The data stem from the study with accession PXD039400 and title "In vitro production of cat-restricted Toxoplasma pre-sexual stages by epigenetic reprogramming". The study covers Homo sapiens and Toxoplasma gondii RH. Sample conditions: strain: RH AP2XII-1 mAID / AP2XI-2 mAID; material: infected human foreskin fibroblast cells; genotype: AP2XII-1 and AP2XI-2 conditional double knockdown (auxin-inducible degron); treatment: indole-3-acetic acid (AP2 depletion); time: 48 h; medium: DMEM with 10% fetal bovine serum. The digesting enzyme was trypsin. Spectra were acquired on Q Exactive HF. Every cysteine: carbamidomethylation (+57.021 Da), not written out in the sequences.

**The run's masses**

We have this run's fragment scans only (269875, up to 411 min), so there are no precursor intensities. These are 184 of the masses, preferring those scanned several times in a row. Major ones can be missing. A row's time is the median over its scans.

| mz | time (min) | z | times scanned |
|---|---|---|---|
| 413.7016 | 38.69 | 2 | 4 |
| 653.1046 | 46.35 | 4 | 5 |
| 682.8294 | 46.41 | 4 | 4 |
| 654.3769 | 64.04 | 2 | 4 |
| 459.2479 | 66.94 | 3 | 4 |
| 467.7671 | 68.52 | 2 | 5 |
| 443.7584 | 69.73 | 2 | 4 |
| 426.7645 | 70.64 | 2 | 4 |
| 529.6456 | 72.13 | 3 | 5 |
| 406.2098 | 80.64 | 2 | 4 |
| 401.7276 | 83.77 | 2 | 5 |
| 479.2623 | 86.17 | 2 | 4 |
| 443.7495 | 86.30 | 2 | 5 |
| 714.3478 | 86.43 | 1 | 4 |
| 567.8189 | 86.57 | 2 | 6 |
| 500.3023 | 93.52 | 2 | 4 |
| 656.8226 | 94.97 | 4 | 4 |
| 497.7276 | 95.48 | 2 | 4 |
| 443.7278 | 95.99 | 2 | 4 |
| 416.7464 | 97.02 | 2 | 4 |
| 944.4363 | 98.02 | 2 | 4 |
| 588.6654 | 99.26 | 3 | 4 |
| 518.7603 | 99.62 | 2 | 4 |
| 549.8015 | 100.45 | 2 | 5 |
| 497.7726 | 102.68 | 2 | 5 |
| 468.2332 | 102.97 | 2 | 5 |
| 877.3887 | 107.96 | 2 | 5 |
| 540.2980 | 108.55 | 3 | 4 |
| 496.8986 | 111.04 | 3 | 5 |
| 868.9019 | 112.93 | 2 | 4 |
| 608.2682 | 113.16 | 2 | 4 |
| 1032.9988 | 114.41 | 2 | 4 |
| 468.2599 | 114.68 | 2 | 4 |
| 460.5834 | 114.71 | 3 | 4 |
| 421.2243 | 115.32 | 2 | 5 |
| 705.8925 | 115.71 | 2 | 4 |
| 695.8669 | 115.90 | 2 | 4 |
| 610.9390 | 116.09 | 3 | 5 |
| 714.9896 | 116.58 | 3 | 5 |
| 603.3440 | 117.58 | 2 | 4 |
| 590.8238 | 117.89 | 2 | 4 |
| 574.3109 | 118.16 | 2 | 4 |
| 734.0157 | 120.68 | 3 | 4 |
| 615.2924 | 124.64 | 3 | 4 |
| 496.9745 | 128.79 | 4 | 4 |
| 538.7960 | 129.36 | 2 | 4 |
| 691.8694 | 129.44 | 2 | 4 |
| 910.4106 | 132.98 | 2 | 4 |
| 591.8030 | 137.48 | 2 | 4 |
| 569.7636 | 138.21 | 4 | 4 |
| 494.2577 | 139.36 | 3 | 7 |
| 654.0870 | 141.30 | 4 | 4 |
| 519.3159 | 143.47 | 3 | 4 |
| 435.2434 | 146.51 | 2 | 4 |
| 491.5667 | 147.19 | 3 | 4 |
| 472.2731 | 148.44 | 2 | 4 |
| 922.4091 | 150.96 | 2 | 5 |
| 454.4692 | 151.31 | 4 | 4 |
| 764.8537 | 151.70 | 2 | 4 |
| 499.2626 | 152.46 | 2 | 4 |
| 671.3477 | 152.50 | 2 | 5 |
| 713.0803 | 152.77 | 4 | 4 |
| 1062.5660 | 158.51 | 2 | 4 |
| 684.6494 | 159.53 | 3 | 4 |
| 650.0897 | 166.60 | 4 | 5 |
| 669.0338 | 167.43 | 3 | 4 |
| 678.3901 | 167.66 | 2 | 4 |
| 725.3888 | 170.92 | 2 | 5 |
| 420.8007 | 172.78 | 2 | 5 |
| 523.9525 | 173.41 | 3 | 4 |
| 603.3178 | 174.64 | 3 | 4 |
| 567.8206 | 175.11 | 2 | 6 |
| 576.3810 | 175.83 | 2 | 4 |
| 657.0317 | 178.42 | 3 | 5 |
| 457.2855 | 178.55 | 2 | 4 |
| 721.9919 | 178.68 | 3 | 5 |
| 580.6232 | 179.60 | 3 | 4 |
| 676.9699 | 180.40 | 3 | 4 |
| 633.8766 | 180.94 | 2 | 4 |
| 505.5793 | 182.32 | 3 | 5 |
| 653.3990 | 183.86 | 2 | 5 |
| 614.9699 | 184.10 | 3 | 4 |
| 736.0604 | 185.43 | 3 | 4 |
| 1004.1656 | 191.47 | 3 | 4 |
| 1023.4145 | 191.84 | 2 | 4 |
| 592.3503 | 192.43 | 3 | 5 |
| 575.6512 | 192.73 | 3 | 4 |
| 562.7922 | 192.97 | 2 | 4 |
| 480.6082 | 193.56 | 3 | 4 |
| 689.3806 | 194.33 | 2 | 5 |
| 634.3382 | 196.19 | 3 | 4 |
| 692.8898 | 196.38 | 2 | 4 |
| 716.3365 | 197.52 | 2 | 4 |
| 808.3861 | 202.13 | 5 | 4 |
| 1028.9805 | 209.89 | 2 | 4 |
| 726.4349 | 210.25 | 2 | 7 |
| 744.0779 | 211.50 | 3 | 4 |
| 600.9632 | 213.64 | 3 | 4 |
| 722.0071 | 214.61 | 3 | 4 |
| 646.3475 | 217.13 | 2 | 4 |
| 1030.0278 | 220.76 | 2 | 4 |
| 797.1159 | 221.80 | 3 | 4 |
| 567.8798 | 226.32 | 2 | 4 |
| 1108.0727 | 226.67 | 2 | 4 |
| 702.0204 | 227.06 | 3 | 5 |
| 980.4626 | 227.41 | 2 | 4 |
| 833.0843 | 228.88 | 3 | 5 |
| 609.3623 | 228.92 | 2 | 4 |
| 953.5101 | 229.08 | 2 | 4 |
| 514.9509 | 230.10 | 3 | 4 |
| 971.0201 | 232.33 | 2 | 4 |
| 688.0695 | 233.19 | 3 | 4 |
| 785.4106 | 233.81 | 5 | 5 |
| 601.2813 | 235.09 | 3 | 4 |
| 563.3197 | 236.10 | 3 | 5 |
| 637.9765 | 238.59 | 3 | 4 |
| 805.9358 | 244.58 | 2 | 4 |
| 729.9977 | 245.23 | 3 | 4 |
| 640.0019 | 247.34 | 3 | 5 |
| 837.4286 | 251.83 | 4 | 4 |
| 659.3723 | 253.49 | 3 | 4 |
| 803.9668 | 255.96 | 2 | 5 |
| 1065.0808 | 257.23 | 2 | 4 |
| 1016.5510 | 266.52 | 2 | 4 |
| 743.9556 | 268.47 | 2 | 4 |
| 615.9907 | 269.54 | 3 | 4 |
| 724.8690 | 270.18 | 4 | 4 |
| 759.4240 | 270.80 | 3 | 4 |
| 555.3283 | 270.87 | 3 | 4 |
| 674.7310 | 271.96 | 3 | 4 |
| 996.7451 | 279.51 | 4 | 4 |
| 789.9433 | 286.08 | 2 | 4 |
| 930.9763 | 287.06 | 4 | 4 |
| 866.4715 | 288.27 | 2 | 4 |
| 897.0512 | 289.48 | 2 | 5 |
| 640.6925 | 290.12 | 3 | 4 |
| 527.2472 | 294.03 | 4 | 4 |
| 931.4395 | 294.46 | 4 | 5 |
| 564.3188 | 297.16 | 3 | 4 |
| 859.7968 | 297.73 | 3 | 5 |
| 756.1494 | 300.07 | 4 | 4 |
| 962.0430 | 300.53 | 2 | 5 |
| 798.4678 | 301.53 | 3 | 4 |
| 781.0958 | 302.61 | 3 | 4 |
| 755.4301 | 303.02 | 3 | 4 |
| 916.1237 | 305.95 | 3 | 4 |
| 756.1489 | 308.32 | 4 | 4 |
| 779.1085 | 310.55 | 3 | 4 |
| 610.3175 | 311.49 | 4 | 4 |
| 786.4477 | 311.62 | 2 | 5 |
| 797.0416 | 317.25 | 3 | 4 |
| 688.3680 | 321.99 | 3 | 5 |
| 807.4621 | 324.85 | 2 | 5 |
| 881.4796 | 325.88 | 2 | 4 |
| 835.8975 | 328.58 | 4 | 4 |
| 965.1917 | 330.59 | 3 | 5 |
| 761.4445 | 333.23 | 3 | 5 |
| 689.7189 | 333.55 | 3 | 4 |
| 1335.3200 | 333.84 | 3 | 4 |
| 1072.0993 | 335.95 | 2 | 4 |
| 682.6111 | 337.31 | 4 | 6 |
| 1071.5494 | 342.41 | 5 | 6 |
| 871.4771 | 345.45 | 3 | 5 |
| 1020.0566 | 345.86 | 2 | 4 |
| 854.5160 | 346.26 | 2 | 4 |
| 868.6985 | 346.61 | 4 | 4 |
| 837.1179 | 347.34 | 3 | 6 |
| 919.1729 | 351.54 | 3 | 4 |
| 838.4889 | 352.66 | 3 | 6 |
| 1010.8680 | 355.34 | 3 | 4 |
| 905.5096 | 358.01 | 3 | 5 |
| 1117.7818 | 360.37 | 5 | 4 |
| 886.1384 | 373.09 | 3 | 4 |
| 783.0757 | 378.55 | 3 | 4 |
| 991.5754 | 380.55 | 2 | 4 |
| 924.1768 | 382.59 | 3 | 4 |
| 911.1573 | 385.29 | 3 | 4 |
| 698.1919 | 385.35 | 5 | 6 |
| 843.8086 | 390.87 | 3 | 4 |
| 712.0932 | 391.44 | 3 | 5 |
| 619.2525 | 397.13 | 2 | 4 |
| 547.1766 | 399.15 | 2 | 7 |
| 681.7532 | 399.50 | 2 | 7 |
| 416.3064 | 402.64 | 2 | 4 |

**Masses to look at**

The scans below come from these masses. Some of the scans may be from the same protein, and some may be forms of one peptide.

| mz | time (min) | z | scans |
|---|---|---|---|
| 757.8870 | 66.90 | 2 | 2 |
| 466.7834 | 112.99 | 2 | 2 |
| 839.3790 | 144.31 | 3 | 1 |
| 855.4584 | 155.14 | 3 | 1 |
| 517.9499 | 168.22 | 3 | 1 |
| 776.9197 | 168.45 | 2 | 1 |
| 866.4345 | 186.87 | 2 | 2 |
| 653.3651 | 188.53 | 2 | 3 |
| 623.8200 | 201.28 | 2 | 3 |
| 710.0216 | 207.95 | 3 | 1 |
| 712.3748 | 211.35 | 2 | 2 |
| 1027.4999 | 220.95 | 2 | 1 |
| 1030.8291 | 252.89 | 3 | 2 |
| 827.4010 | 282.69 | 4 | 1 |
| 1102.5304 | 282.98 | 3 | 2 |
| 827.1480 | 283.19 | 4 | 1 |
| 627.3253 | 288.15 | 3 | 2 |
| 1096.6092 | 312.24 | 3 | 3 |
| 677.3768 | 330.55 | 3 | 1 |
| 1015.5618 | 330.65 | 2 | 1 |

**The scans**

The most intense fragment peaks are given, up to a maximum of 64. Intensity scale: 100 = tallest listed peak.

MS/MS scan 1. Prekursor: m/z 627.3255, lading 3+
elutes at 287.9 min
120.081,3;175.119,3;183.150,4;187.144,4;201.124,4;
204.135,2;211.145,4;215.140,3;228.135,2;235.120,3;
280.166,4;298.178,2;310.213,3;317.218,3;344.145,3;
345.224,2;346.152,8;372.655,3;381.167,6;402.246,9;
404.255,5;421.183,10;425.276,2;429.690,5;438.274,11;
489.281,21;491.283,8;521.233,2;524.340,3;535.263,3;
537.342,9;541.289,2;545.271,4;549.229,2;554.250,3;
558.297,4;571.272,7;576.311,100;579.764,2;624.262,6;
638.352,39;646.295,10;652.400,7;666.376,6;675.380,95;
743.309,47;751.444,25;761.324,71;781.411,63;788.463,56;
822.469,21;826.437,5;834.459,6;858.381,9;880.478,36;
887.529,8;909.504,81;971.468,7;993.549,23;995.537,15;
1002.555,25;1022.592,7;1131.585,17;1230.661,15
What each peak is: 204.135 y2 +GK, 317.218 y3 +L, 404.255 y4 +S, 491.283 y5 +S, 638.352 y6 +F, 751.444 y7 +L, 822.469 y8 +A, 909.504 y9 +S, 1022.592 y10 +L, 235.120 b2 +HP, 421.183 b4 +EG, 646.295 b6 +PQ, 761.324 b7 +D, 381.167 b7 2+, 858.381 b8 +P, 429.690 b8 2+, 971.468 b9 +L, 346.152 b3-H2O, 743.309 b7-H2O, 372.655 b7-NH3 2+, 521.233 b10-NH3 2+, 280.166 int PLS-H2O, 298.178 int PLS, 624.262 int PEGPQD, 120.081 imm. F
Interpretation: HPEGPQDPLSALFSSLGK
Probability: 99%
Likely co-fragmented peptide: ITPIVQVEDVLVSSGGIR [z=3] - 175.119 y1, 215.140 b2, 345.224 y3, 402.246 y4, 425.276 b4, 489.281 y5, 576.311 y6, 652.400 b6, 675.380 y7, 788.463 y8, 887.529 y9, 995.537 b9, 1002.555 y10

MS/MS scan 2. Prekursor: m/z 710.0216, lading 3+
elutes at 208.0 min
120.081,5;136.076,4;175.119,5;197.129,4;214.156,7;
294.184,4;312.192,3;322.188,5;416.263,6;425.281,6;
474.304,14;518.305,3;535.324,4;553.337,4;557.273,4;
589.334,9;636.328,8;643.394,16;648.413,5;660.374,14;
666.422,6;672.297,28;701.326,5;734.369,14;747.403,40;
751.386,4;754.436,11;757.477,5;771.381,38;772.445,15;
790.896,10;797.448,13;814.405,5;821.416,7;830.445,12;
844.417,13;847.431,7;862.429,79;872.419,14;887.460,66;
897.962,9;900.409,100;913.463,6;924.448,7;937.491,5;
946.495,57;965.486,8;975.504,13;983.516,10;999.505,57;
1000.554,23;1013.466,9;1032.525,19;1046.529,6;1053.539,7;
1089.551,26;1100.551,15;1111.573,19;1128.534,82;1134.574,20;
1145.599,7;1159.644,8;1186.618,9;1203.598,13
What each peak is: 175.119 y1 +R, 416.263 y3 +LQ, 643.394 y5 +NL, 772.445 y6 +E, 887.460 y7 +D, 1000.554 y8 +I, 557.273 b5, 672.297 b6 +D, 771.381 b7 +V, 900.409 b8 +E, 1128.534 b10 +VE, 913.463 b16 2+, 754.436 y6-H2O, 983.516 y8-NH3, 1111.573 y9-H2O, 872.419 a8
Interpretation: DGRLDDVEVEIDENLLQR
Probability: 99%

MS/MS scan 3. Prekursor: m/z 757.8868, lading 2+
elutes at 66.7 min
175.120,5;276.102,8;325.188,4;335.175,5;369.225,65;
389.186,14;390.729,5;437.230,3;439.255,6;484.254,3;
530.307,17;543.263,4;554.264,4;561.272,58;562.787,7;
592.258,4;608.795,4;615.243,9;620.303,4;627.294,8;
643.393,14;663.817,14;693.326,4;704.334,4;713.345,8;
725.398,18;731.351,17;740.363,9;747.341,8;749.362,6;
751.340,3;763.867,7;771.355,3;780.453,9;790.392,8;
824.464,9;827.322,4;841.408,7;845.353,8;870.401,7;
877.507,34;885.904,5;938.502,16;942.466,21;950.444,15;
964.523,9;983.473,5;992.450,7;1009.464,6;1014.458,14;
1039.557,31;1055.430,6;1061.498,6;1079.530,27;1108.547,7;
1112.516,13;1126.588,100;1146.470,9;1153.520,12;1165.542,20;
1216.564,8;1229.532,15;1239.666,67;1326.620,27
What each peak is: 175.120 y1 +R, 369.225 y3 +PP, 484.254 y4 +D, 725.398 y6 +QL, 824.464 y7 +V, 938.502 y8 +N, 1039.557 y9 +T, 1126.588 y10 +S, 1239.666 y11 +L, 276.102 b2 +M[Oxidation]Q, 389.186 b3 +L, 325.188 b3-CH4SO
Interpretation: M[Oxidation]QLSTNVQLDPPR
Probability: 99%

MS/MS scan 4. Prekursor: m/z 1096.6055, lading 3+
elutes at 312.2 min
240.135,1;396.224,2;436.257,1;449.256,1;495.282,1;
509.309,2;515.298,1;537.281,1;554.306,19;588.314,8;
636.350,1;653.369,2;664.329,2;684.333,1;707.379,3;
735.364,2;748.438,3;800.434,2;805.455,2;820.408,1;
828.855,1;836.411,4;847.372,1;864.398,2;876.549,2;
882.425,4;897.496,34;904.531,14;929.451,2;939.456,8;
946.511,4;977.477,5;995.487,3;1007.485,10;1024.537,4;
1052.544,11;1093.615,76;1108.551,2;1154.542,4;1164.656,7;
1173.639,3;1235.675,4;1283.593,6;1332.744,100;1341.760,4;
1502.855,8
What each peak is: 554.306 y6, 653.369 y7 +V, 800.434 y8 +F, 897.496 y9 +P, 449.256 y9 2+, 1093.615 y11 +PV, 1164.656 y12 +A, 1235.675 y13 +A, 1332.744 y14 +P, 1502.855 y16 +GL, 396.224 b5, 748.438 b9, 805.455 b10 +G, 904.531 b11 +V, 1341.760 b16, 537.281 y6-NH3, 636.350 y7-NH3, 240.135 int PAA, 436.257 int PAAPV, 509.309 int PVGVGV
Interpretation: GGPLAPVGVGVPGPVSPEAFGLPAAPVPFVPPAGGR
Probability: 90%

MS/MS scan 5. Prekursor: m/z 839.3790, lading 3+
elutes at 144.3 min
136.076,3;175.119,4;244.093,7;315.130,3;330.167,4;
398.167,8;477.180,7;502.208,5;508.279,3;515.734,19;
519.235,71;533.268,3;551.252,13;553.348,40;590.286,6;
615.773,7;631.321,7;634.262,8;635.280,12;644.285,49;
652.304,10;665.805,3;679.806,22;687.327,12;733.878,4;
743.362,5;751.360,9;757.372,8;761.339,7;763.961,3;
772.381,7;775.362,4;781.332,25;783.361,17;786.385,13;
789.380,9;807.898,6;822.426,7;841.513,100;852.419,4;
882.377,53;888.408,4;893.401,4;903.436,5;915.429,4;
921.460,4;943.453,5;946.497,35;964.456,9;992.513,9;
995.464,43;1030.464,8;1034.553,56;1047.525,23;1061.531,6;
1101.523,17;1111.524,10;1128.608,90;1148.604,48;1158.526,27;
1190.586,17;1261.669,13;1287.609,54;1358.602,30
What each peak is: 175.119 y1 +R, 519.235 y4 +PSC, 634.262 y5 +D, 781.332 y6 +F, 882.377 y7 +T, 995.464 y8 +L, 1158.526 y9 +Y, 477.180 b4, 687.327 b6 +PI, 786.385 b7 +V, 915.429 b8 +E, 1030.464 b9 +D, 515.734 b9 2+, 551.252 b10 2+ +A, 615.773 b11 2+ +E, 644.285 b12 2+ +G, 1358.602 b13 +A, 679.806 b13 2+, 761.339 b14 2+ +Y, 502.208 y4-NH3, 635.280 b12-H2O 2+, 136.076 imm. Y
Interpretation: HDSHPIVEDAEGAYLTFDPSCR
Probability: 99%
Likely co-fragmented peptide: NEATINPTNTLFDVK [z=2] - 244.093 b2, 315.130 b3, 508.279 y4, 1034.553 y9, 1148.604 y10

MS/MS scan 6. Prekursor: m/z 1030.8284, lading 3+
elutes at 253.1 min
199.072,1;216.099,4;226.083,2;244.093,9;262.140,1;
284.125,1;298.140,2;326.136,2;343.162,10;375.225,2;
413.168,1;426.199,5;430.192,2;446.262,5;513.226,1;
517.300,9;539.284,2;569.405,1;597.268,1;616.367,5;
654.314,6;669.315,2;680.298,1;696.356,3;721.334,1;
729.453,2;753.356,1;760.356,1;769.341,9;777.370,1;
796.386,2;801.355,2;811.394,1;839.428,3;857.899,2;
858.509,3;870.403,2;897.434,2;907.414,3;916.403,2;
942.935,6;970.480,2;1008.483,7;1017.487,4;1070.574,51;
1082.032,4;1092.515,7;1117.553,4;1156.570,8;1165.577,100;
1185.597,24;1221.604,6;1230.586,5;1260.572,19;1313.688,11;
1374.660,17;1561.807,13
What each peak is: 262.140 y2 +DK, 375.225 y3 +L, 446.262 y4 +A, 517.300 y5 +A, 616.367 y6 +V, 729.453 y7 +I, 1070.574 y10 +PDE, 1185.597 y11 +D, 1313.688 y12 +K, 1561.807 y14 +FT, 1165.577 y21 2+, 1374.660 y25 2+, 244.093 b2 +NE, 343.162 b3 +V, 430.192 b4 +S, 1156.570 y21-H2O 2+, 226.083 b2-H2O, 326.136 b3-NH3, 413.168 b4-NH3, 513.226 b5-H2O, 216.099 a2, 298.140 int EPA, 426.199 int PAEQ, 539.284 int PAEQI, 654.314 int PAEQID
Interpretation: NEVSTTEPAEQIDDFTKDPDEIVAALDK
Probability: 99%

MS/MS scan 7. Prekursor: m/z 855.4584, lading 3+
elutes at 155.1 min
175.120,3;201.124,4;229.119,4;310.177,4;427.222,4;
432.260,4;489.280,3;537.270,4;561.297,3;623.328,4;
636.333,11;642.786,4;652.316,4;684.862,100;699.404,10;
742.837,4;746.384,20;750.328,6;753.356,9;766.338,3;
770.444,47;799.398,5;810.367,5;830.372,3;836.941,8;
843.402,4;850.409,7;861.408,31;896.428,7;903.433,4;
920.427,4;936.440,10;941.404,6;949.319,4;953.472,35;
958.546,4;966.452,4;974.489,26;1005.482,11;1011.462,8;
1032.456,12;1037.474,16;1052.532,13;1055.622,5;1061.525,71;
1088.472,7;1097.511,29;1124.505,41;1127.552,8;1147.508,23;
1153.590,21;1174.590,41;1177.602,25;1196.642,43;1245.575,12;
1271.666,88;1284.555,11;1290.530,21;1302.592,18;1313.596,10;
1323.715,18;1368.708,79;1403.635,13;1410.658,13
What each peak is: 175.120 y1 +R, 432.260 y4 +GTV, 561.297 y5 +E, 746.384 y7 +NA, 861.408 y8 +D, 974.489 y9 +L, 1061.525 y10 +S, 1174.590 y11 +L, 1271.666 y12 +P, 636.333 y12 2+, 1368.708 y13 +P, 684.862 y13 2+, 699.404 b6, 770.444 b7 +A, 1196.642 b11, 843.402 y8-H2O, 1153.590 y22-NH3 2+, 201.124 int TV, 229.119 int LD, 427.222 int PLSE
Interpretation: KLQETVAPLSEPPLSLDNAEGTVR
Probability: 99%

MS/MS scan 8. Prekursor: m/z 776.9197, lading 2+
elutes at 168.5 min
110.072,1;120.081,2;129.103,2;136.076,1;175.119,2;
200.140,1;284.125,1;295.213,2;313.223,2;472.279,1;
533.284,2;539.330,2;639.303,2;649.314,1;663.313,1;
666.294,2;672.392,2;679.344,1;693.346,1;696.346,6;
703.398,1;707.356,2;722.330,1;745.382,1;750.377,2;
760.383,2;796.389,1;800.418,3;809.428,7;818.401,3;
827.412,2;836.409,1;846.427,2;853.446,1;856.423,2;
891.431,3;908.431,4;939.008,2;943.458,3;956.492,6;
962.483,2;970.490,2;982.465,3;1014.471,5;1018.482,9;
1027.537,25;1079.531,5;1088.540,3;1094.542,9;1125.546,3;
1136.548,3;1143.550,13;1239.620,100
What each peak is: 175.119 y1 +R, 533.284 y4 +FNP, 696.346 y5 +Y, 809.428 y6 +I, 956.492 y7 +F, 1027.537 y8 +A, 1239.620 y10 +PD, 200.140 b2 +KA, 313.223 b3 +I, 1125.546 y9-NH3, 295.213 b3-H2O, 284.125 int PDA, 120.081 imm. F, 136.076 imm. Y
Interpretation: KAIPDAFIYFNPR at M+1
Probability: 99%

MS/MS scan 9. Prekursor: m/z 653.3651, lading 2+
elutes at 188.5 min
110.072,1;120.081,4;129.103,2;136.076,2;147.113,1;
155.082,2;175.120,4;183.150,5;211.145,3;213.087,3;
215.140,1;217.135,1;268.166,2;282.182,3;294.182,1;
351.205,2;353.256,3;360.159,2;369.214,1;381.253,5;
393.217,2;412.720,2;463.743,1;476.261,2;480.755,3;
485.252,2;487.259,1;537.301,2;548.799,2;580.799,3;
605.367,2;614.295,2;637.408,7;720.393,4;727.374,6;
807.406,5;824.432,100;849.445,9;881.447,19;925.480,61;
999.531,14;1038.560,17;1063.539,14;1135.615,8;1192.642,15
What each peak is: 175.120 y1 +R, 485.252 y3 +FY, 614.295 y4 +E, 727.374 y5 +L, 824.432 y6 +P, 412.720 y6 2+, 925.480 y7 +T, 1038.560 y8 +I, 1135.615 y9 +P, 1192.642 y10 +G, 268.166 b3 +IGP, 381.253 b4 +I, 807.406 y6-NH3, 353.256 a4, 155.082 int GP, 183.150 int PI-CO, 211.145 int PI, 215.140 int IT, 369.214 int GPIT, 487.259 int PLEF, 120.081 imm. F, 136.076 imm. Y
Interpretation: IGPITPLEFYR
Probability: 99%
Likely co-fragmented peptide: FPDVEDLVM[Oxidation]VK [z=2] - 147.113 y1, 360.159 b3, 393.217 y3, 605.367 y5, 720.393 y6, 849.445 y7, 1063.539 y9

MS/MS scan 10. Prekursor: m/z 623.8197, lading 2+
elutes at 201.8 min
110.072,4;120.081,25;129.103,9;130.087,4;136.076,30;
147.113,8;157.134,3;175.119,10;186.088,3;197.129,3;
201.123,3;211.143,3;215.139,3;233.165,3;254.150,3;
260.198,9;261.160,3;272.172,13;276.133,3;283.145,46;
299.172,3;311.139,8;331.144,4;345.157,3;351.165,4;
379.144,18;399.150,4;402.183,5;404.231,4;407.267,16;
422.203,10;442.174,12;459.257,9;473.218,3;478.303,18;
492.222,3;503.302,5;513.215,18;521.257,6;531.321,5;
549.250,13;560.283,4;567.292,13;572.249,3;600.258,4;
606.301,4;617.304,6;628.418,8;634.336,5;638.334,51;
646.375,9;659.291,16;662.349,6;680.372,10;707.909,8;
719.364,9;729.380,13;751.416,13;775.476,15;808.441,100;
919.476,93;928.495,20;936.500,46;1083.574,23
What each peak is: 147.113 y1 +K, 260.198 y2 +L, 407.267 y3 +F, 478.303 y4 +A, 638.334 y5 +C, 751.416 y6 +I, 808.441 y7 +G, 936.500 y8 +Q, 1083.574 y9 +F, 311.139 b2 +YF, 129.103 y1-H2O, 130.087 y1-NH3, 919.476 y8-NH3, 283.145 a2, 186.088 int QG, 233.165 int FL-CO, 261.160 int FL, 276.133 int FQ, 299.172 int QGI, 331.144 int GIC, 345.157 int ICA, 379.144 int CAF, 402.183 int GICA, 120.081 imm. F, 136.076 imm. Y
Interpretation: YFQGICAFLK
Probability: 99%

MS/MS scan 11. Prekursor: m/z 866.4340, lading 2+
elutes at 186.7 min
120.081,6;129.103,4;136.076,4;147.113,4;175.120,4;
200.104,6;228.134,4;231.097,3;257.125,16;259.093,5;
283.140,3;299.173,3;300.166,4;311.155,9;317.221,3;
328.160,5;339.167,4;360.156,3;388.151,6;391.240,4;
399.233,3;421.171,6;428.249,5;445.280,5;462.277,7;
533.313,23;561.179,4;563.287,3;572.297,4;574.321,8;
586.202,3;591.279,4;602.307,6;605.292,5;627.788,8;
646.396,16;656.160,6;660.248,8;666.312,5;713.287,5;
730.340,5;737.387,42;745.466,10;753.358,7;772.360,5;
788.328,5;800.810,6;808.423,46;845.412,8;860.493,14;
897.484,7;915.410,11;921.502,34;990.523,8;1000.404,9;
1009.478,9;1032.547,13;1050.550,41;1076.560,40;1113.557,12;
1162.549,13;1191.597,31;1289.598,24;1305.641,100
What each peak is: 147.113 y1 +K, 391.240 y3 +MI, 462.277 y4 +A, 533.313 y5 +A, 646.396 y6 +I, 745.466 y7 +V, 860.493 y8 +D, 1076.560 y10 +SE, 1191.597 y11 +D, 1305.641 y12 +N, 200.104 b2 +AQ, 257.125 b3 +G, 328.160 b4 +A, 129.103 y1-H2O, 300.166 a4, 228.134 int GAV
Interpretation: AQGAVNDSEDVIAAMIK
Probability: 99%

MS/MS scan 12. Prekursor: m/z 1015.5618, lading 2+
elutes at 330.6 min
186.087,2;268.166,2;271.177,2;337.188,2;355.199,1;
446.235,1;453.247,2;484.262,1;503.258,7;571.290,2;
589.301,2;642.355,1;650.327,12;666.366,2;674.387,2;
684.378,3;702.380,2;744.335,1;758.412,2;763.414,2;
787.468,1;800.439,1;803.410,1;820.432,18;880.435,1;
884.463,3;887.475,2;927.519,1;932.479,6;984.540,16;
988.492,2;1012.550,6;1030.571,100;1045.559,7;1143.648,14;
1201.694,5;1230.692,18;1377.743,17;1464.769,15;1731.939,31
What each peak is: 446.235 y5, 503.258 y6 +G, 650.327 y7 +F, 763.414 y8 +I, 820.432 y9 +G, 1030.571 y11 +PI, 1143.648 y12 +L, 1230.692 y13 +S, 1377.743 y14 +F, 1464.769 y15 +S, 1731.939 y18 +PGL, 186.087 b3 +GGA, 453.247 b6 +IPG, 800.439 b9 +LSF, 887.475 b10 +S, 803.410 y9-NH3, 268.166 int IPG, 355.199 int PGLS, 589.301 int PGLSFS
Interpretation: GGAIPGLSFSLPIGIFGGGGQK
Probability: 99%

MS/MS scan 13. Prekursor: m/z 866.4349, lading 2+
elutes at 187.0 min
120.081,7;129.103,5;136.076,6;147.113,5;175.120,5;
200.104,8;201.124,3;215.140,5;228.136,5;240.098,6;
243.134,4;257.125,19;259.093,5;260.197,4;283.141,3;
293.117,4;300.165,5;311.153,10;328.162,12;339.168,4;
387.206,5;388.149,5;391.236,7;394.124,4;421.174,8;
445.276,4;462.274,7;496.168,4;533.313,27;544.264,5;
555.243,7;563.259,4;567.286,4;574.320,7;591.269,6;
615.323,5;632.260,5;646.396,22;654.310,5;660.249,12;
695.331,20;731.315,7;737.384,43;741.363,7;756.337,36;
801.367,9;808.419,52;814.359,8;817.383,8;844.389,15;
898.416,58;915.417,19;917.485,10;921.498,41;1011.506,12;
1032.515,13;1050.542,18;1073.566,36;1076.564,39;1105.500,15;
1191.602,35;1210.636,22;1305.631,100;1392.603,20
Same precursor as scan 11 and at about the same time. Recurring here: that scan's y1, y3, y4, y5, y6, y10, y11 and y12.
What each peak is: 147.113 y1 +K, 260.197 y2 +I, 391.236 y3 +M, 462.274 y4 +A, 533.313 y5 +A, 646.396 y6 +I, 1076.564 y10, 1191.602 y11 +D, 1305.631 y12 +N, 200.104 b2 +AQ, 257.125 b3 +G, 328.162 b4 +A, 129.103 y1-H2O, 240.098 b3-NH3, 300.165 a4, 228.136 int GAV, 387.206 int IAAM
Interpretation: AQGAVNDSEDVIAAMIK
Probability: 99%

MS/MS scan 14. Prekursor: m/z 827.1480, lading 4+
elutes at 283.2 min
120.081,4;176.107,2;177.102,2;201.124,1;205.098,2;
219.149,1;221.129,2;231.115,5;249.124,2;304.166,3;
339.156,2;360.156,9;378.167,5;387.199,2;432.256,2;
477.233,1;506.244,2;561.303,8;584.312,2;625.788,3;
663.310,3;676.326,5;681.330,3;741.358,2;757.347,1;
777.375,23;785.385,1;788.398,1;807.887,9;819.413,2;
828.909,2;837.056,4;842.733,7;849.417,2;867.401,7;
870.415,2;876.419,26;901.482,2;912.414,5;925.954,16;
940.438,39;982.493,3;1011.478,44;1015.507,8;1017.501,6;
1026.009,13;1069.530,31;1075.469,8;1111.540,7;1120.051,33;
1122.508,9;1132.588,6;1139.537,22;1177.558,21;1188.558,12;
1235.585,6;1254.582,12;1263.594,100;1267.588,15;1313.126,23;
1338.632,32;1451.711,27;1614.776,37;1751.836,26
What each peak is: 304.166 y2 +ER, 432.256 y3 +K, 561.303 y4 +E, 676.326 y5 +D, 777.375 y6 +T, 940.438 y7 +Y, 1011.478 y8 +A, 506.244 y8 2+, 1139.537 y9 +Q, 1267.588 y10 +Q, 1338.632 y11 +A, 1451.711 y12 +L, 1614.776 y13 +Y, 807.887 y13 2+, 1751.836 y14 +H, 876.419 y14 2+, 925.954 y15 2+ +V, 982.493 y16 2+ +I, 1026.009 y17 2+ +S, 1069.530 y18 2+ +S, 1120.051 y19 2+ +T, 1177.558 y20 2+ +D, 785.385 y20 3+, 1263.594 y22 2+ +GD, 842.733 y22 3+, 1313.126 y23 2+ +V, 249.124 b2 +FT, 378.167 b3 +E, 477.233 b4 +V, 681.330 b6 +GF, 1122.508 y9-NH3, 625.788 y10-NH3 2+, 1017.501 y17-NH3 2+, 1111.540 y19-NH3 2+, 1254.582 y22-H2O 2+, 231.115 b2-H2O, 360.156 b3-H2O, 663.310 b6-H2O, 819.413 b8-H2O, 221.129 a2, 177.102 int GF-CO, 201.124 int SI, 205.098 int GF, 120.081 imm. F
Interpretation: FTEVGFVGDDTSSIVHYLAQQAYTDEKER
Probability: 99%

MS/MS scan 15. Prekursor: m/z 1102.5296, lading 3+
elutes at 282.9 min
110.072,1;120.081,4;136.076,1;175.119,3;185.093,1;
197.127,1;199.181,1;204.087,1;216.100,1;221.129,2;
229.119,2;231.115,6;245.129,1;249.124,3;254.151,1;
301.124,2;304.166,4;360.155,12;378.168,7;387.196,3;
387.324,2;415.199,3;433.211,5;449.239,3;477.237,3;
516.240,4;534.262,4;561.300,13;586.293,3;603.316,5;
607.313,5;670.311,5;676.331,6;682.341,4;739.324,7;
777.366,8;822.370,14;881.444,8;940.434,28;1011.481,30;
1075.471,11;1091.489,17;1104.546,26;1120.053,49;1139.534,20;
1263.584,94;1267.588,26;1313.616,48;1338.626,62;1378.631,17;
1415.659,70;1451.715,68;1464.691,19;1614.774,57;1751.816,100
The same neutral mass as scan 14, at another charge and at about the same time. The peaks in common include that scan's y9, y10, y11, y12, y13, y14, y19 2+ and y22 2+.
What each peak is: 175.119 y1 +R, 304.166 y2 +E, 561.300 y4 +EK, 676.331 y5 +D, 777.366 y6 +T, 940.434 y7 +Y, 1011.481 y8 +A, 1139.534 y9 +Q, 1267.588 y10 +Q, 1338.626 y11 +A, 1451.715 y12 +L, 1614.774 y13 +Y, 1751.816 y14 +H, 1120.053 y19 2+, 1263.584 y22 2+ +GDD, 1464.691 y26 2+, 249.124 b2 +FT, 378.168 b3 +E, 477.237 b4 +V, 534.262 b5 +G, 231.115 b2-H2O, 360.155 b3-H2O, 516.240 b5-H2O, 221.129 a2, 449.239 a4, 229.119 int EV, 433.211 int EVGF, 110.072 imm. H, 120.081 imm. F, 136.076 imm. Y
Interpretation: FTEVGFVGDDTSSIVHYLAQQAYTDEKER
Probability: 99%

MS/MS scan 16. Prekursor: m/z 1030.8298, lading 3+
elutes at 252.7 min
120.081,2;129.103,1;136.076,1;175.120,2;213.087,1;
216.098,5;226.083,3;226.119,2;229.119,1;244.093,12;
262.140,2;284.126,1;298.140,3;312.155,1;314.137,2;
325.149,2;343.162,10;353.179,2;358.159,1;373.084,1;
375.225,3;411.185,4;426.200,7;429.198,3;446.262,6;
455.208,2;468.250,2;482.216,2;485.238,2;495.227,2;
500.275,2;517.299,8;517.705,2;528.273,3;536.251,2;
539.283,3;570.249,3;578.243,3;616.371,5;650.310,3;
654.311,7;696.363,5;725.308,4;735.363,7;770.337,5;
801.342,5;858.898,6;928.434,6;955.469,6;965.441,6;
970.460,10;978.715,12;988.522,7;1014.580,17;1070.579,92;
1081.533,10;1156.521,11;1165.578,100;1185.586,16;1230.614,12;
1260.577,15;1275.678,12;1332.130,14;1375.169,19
The same precursor as scan 6 and at about the same time. Recurring here: scan 6's b3, y2, y3, y4, y5, y6, y10 and y21 2+.
What each peak is: 262.140 y2 +DK, 375.225 y3 +L, 446.262 y4 +A, 517.299 y5 +A, 616.371 y6 +V, 1070.579 y10, 1081.533 y19 2+, 1165.578 y21 2+ +PA, 244.093 b2 +NE, 343.162 b3 +V, 129.103 y1-H2O, 500.275 y5-NH3, 226.083 b2-H2O, 325.149 b3-H2O, 216.098 a2, 213.087 int DP, 229.119 int EV, 298.140 int EPA, 358.159 int DEI, 426.200 int PAEQ, 429.198 int TTEP, 539.283 int PAEQI, 654.311 int PAEQID, 120.081 imm. F
Interpretation: NEVSTTEPAEQIDDFTKDPDEIVAALDK
Probability: 90%

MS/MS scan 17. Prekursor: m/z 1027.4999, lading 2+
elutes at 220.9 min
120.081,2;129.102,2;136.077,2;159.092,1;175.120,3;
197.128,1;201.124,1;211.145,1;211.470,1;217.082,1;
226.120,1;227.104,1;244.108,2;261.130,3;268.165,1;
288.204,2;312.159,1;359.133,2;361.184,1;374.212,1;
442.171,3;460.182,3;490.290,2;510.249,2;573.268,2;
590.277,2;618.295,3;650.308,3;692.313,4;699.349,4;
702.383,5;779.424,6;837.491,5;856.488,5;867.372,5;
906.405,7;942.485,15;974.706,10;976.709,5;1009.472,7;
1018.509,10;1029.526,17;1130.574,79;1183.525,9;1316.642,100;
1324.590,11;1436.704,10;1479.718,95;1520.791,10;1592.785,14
What each peak is: nothing assigned
Interpretation: no confident match

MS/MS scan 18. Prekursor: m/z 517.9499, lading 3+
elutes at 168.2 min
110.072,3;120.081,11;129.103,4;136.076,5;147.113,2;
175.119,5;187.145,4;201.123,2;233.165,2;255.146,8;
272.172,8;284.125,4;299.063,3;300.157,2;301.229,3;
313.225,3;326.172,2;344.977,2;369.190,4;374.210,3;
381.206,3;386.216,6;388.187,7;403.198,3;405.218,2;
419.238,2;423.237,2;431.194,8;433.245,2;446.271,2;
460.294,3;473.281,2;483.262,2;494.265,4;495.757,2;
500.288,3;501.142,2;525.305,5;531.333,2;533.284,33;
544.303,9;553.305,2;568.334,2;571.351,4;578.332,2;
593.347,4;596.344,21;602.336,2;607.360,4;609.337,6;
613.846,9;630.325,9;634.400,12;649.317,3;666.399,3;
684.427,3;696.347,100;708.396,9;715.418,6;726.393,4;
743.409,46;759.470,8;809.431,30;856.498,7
What each peak is: 175.119 y1 +R, 272.172 y2 +P, 386.216 y3 +N, 533.284 y4 +F, 696.347 y5 +Y, 809.431 y6 +I, 405.218 y6 2+, 313.225 b3 +KAI, 525.305 b5 +PD, 596.344 b6 +A, 743.409 b7 +F, 856.498 b8 +I, 255.146 y2-NH3, 369.190 y3-NH3, 578.332 b6-H2O, 715.418 a7, 284.125 int PDA, 326.172 int IPD, 431.194 int PDAF, 120.081 imm. F, 136.076 imm. Y
Interpretation: KAIPDAFIYFNPR
Probability: 99%

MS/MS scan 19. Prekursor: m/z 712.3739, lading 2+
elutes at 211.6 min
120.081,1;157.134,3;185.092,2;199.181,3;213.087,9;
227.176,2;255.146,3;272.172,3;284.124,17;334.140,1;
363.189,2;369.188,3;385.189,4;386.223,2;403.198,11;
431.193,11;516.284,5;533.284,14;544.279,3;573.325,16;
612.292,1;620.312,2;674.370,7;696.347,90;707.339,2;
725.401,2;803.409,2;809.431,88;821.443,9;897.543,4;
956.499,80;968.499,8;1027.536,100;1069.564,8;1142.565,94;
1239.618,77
Compared with scan 18, the neutral mass is about 128.09 Da lighter. The peaks in common include scan 18's y2, y4, y5 and y6.
What each peak is: 272.172 y2 +PR, 533.284 y4 +FN, 696.347 y5 +Y, 809.431 y6 +I, 956.499 y7 +F, 1027.536 y8 +A, 1142.565 y9 +D, 1239.618 y10 +P, 620.312 y10 2+, 255.146 y2-NH3, 369.188 y3-NH3, 157.134 a2, 185.092 int PD-CO, 213.087 int PD, 284.124 int PDA, 334.140 int DAF, 431.193 int PDAF, 544.279 int PDAFI, 707.339 int PDAFIY, 120.081 imm. F
Interpretation: AIPDAFIYFNPR
Probability: 99%

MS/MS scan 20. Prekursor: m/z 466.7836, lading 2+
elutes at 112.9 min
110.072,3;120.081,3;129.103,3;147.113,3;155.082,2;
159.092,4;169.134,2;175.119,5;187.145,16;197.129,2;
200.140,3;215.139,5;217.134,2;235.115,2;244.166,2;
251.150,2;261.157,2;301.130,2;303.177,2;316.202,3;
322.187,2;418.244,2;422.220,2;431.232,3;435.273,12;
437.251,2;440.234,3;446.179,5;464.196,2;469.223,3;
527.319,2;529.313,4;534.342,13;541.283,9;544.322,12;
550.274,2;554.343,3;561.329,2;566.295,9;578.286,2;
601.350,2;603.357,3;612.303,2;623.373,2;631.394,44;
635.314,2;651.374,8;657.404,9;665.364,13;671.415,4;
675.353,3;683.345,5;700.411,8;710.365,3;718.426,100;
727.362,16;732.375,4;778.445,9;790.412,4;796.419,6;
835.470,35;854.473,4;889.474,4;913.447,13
What each peak is: 175.119 y1 +R, 322.187 y2 +F, 435.273 y3 +L, 534.342 y4 +V, 631.394 y5 +P, 316.202 y5 2+, 718.426 y6 +S, 215.139 b2 +TL, 418.244 y3-NH3, 700.411 y6-H2O, 197.129 b2-H2O, 187.145 a2, 120.081 imm. F
Interpretation: TLSPVLFR
Probability: 99%
Likely co-fragmented peptide: QNPFWWTHQR [z=3] - 303.177 y2, 440.234 y3, 541.283 y4, 727.362 y5, 913.447 y6

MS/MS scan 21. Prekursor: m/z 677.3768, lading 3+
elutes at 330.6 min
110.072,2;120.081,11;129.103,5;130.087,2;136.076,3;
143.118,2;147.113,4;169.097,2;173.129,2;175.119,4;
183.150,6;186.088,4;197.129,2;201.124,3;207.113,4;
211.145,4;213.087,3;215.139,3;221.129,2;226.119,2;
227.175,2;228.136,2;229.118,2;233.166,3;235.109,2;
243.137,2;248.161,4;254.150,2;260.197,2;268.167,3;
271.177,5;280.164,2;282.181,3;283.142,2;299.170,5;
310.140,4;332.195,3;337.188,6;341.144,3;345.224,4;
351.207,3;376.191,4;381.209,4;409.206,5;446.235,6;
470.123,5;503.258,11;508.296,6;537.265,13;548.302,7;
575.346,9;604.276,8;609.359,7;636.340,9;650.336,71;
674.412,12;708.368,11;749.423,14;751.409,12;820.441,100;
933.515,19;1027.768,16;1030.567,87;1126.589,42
Same neutral mass as scan 12, at another charge and at about the same time. Shared peaks include scan 12's b3, y5, y6, y7, y9 and y11.
What each peak is: 147.113 y1 +K, 332.195 y3 +GQ, 446.235 y5 +GG, 503.258 y6 +G, 650.336 y7 +F, 820.441 y9 +GI, 933.515 y10 +I, 1030.567 y11 +P, 186.088 b3 +GGA, 299.170 b4 +I, 129.103 y1-H2O, 130.087 y1-NH3, 271.177 a4, 173.129 int LS-CO, 183.150 int IP-CO, 201.124 int LS, 207.113 int SF-CO, 211.145 int IP, 235.109 int SF, 268.167 int IPG, 282.181 int AIP, 120.081 imm. F
Interpretation: GGAIPGLSFSLPIGIFGGGGQK
Probability: 90%

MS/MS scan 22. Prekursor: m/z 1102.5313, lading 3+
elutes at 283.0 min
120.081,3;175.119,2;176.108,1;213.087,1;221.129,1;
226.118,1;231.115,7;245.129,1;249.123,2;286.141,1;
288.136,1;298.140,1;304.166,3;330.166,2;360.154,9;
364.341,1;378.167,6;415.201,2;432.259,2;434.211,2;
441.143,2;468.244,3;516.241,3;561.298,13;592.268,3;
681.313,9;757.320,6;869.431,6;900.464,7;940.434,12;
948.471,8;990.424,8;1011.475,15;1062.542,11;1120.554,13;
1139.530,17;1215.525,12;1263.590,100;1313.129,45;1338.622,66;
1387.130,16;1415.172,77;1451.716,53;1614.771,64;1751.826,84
Same precursor as scan 15 and at about the same time. Recurring here: scan 15's y7, y8, y9, y11, y12, y13, y14 and y22 2+.
What each peak is: 175.119 y1 +R, 304.166 y2 +E, 432.259 y3 +K, 561.298 y4 +E, 940.434 y7 +YTD, 1011.475 y8 +A, 1139.530 y9 +Q, 1338.622 y11 +AQ, 1451.716 y12 +L, 1614.771 y13 +Y, 1751.826 y14 +H, 1263.590 y22 2+, 1313.129 y23 2+ +V, 1415.172 y25 2+ +GF, 249.123 b2 +FT, 378.167 b3 +E, 681.313 b6 +VGF, 231.115 b2-H2O, 360.154 b3-H2O, 516.241 b5-H2O, 221.129 a2, 286.141 int EVG, 330.166 int TEV, 120.081 imm. F
Interpretation: FTEVGFVGDDTSSIVHYLAQQAYTDEKER
Probability: 99%

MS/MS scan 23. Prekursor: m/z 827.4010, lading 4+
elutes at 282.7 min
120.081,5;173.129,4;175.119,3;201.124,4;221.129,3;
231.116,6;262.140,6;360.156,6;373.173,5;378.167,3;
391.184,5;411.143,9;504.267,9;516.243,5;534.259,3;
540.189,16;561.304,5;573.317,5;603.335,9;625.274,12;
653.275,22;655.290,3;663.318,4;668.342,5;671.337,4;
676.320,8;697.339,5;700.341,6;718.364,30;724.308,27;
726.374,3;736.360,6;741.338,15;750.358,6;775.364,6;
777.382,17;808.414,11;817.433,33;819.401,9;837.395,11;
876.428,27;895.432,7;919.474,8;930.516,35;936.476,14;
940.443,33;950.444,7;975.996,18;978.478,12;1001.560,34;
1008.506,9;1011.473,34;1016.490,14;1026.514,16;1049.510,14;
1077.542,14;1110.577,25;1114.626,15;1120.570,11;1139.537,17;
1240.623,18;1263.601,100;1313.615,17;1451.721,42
What each peak is: 175.119 y1 +R, 561.304 y4 +EKE, 676.320 y5 +D, 777.382 y6 +T, 940.443 y7 +Y, 1011.473 y8 +A, 1139.537 y9 +Q, 1451.721 y12 +LAQ, 726.374 y12 2+, 876.428 y14 2+ +HY, 1263.601 y22 2+, 378.167 b3 +FTE, 534.259 b5 +VG, 231.116 b2-H2O, 360.156 b3-H2O, 516.243 b5-H2O, 663.318 b6-H2O, 819.401 b8-H2O, 837.395 b16-H2O 2+, 221.129 a2, 373.173 int DEK, 120.081 imm. F
Interpretation: FTEVGFVGDDTSSIVHYLAQQAYTDEKER at M+1
Probability: 90%

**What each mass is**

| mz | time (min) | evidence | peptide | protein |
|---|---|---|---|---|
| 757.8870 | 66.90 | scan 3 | M[Oxidation]QLSTNVQLDPPR | Immune mapped protein 2 N-terminal domain-containing protein (A0A125YJ57) |
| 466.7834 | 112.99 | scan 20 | TLSPVLFR | Immune mapped protein 2 N-terminal domain-containing protein (A0A125YJ57) |
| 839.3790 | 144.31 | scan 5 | HDSHPIVEDAEGAYLTFDPSCR | Immune mapped protein 2 N-terminal domain-containing protein (A0A125YJ57) |
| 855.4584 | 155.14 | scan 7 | KLQETVAPLSEPPLSLDNAEGTVR | Putative ATP-dependent hsl protease ATP-binding subunit hslU (A0A7J6KE96) |
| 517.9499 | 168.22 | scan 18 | KAIPDAFIYFNPR | Immune mapped protein 2 N-terminal domain-containing protein (A0A125YJ57) |
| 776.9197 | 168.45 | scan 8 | KAIPDAFIYFNPR at M+1 | Immune mapped protein 2 N-terminal domain-containing protein (A0A125YJ57) |
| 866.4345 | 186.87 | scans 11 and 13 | AQGAVNDSEDVIAAMIK | Putative ATP-dependent hsl protease ATP-binding subunit hslU (A0A7J6KE96) |
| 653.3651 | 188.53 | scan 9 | IGPITPLEFYR | BLMH |
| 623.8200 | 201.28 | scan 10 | YFQGICAFLK | Immune mapped protein 2 N-terminal domain-containing protein (A0A125YJ57) |
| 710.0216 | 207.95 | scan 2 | DGRLDDVEVEIDENLLQR | Putative ATP-dependent hsl protease ATP-binding subunit hslU (A0A7J6KE96) |
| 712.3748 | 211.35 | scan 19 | AIPDAFIYFNPR | Immune mapped protein 2 N-terminal domain-containing protein (A0A125YJ57) |
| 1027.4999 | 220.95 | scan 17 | unknown | - |
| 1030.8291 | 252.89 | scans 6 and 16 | NEVSTTEPAEQIDDFTKDPDEIVAALDK | Putative ATP-dependent hsl protease ATP-binding subunit hslU (A0A7J6KE96) |
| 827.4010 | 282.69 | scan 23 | FTEVGFVGDDTSSIVHYLAQQAYTDEKER at M+1 | Putative ATP-dependent hsl protease ATP-binding subunit hslU (A0A7J6KE96) |
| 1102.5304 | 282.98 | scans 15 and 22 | FTEVGFVGDDTSSIVHYLAQQAYTDEKER | Putative ATP-dependent hsl protease ATP-binding subunit hslU (A0A7J6KE96) |
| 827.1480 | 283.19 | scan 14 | FTEVGFVGDDTSSIVHYLAQQAYTDEKER | Putative ATP-dependent hsl protease ATP-binding subunit hslU (A0A7J6KE96) |
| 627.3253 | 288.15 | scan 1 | HPEGPQDPLSALFSSLGK | Putative ATP-dependent hsl protease ATP-binding subunit hslU (A0A7J6KE96) |
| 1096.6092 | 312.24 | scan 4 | GGPLAPVGVGVPGPVSPEAFGLPAAPVPFVPPAGGR | Putative ATP-dependent hsl protease ATP-binding subunit hslU (A0A7J6KE96) |
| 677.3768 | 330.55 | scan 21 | GGAIPGLSFSLPIGIFGGGGQK | Putative ATP-dependent hsl protease ATP-binding subunit hslU (A0A7J6KE96) |
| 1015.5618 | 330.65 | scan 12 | GGAIPGLSFSLPIGIFGGGGQK | Putative ATP-dependent hsl protease ATP-binding subunit hslU (A0A7J6KE96) |

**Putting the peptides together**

- Scans 1, 2, 4, 6, 7, 11, 12, 13, 14, 15, 16, 21, 22 and 23: 8 peptides of Putative ATP-dependent hsl protease ATP-binding subunit hslU (TGRH88_009180, A0A7J6KE96, Toxoplasma gondii). These scans cover residues 138-189, 261-289, 312-364, 371-406 and 412-433 of its 672 residues.
- Scans 3, 5, 8, 10, 18, 19 and 20: 6 peptides of Immune mapped protein 2 N-terminal domain-containing protein (TGVEG_227030, A0A125YJ57, Toxoplasma gondii). These scans cover residues 6-27, 37-49, 64-86 and 150-157 of its 170 residues.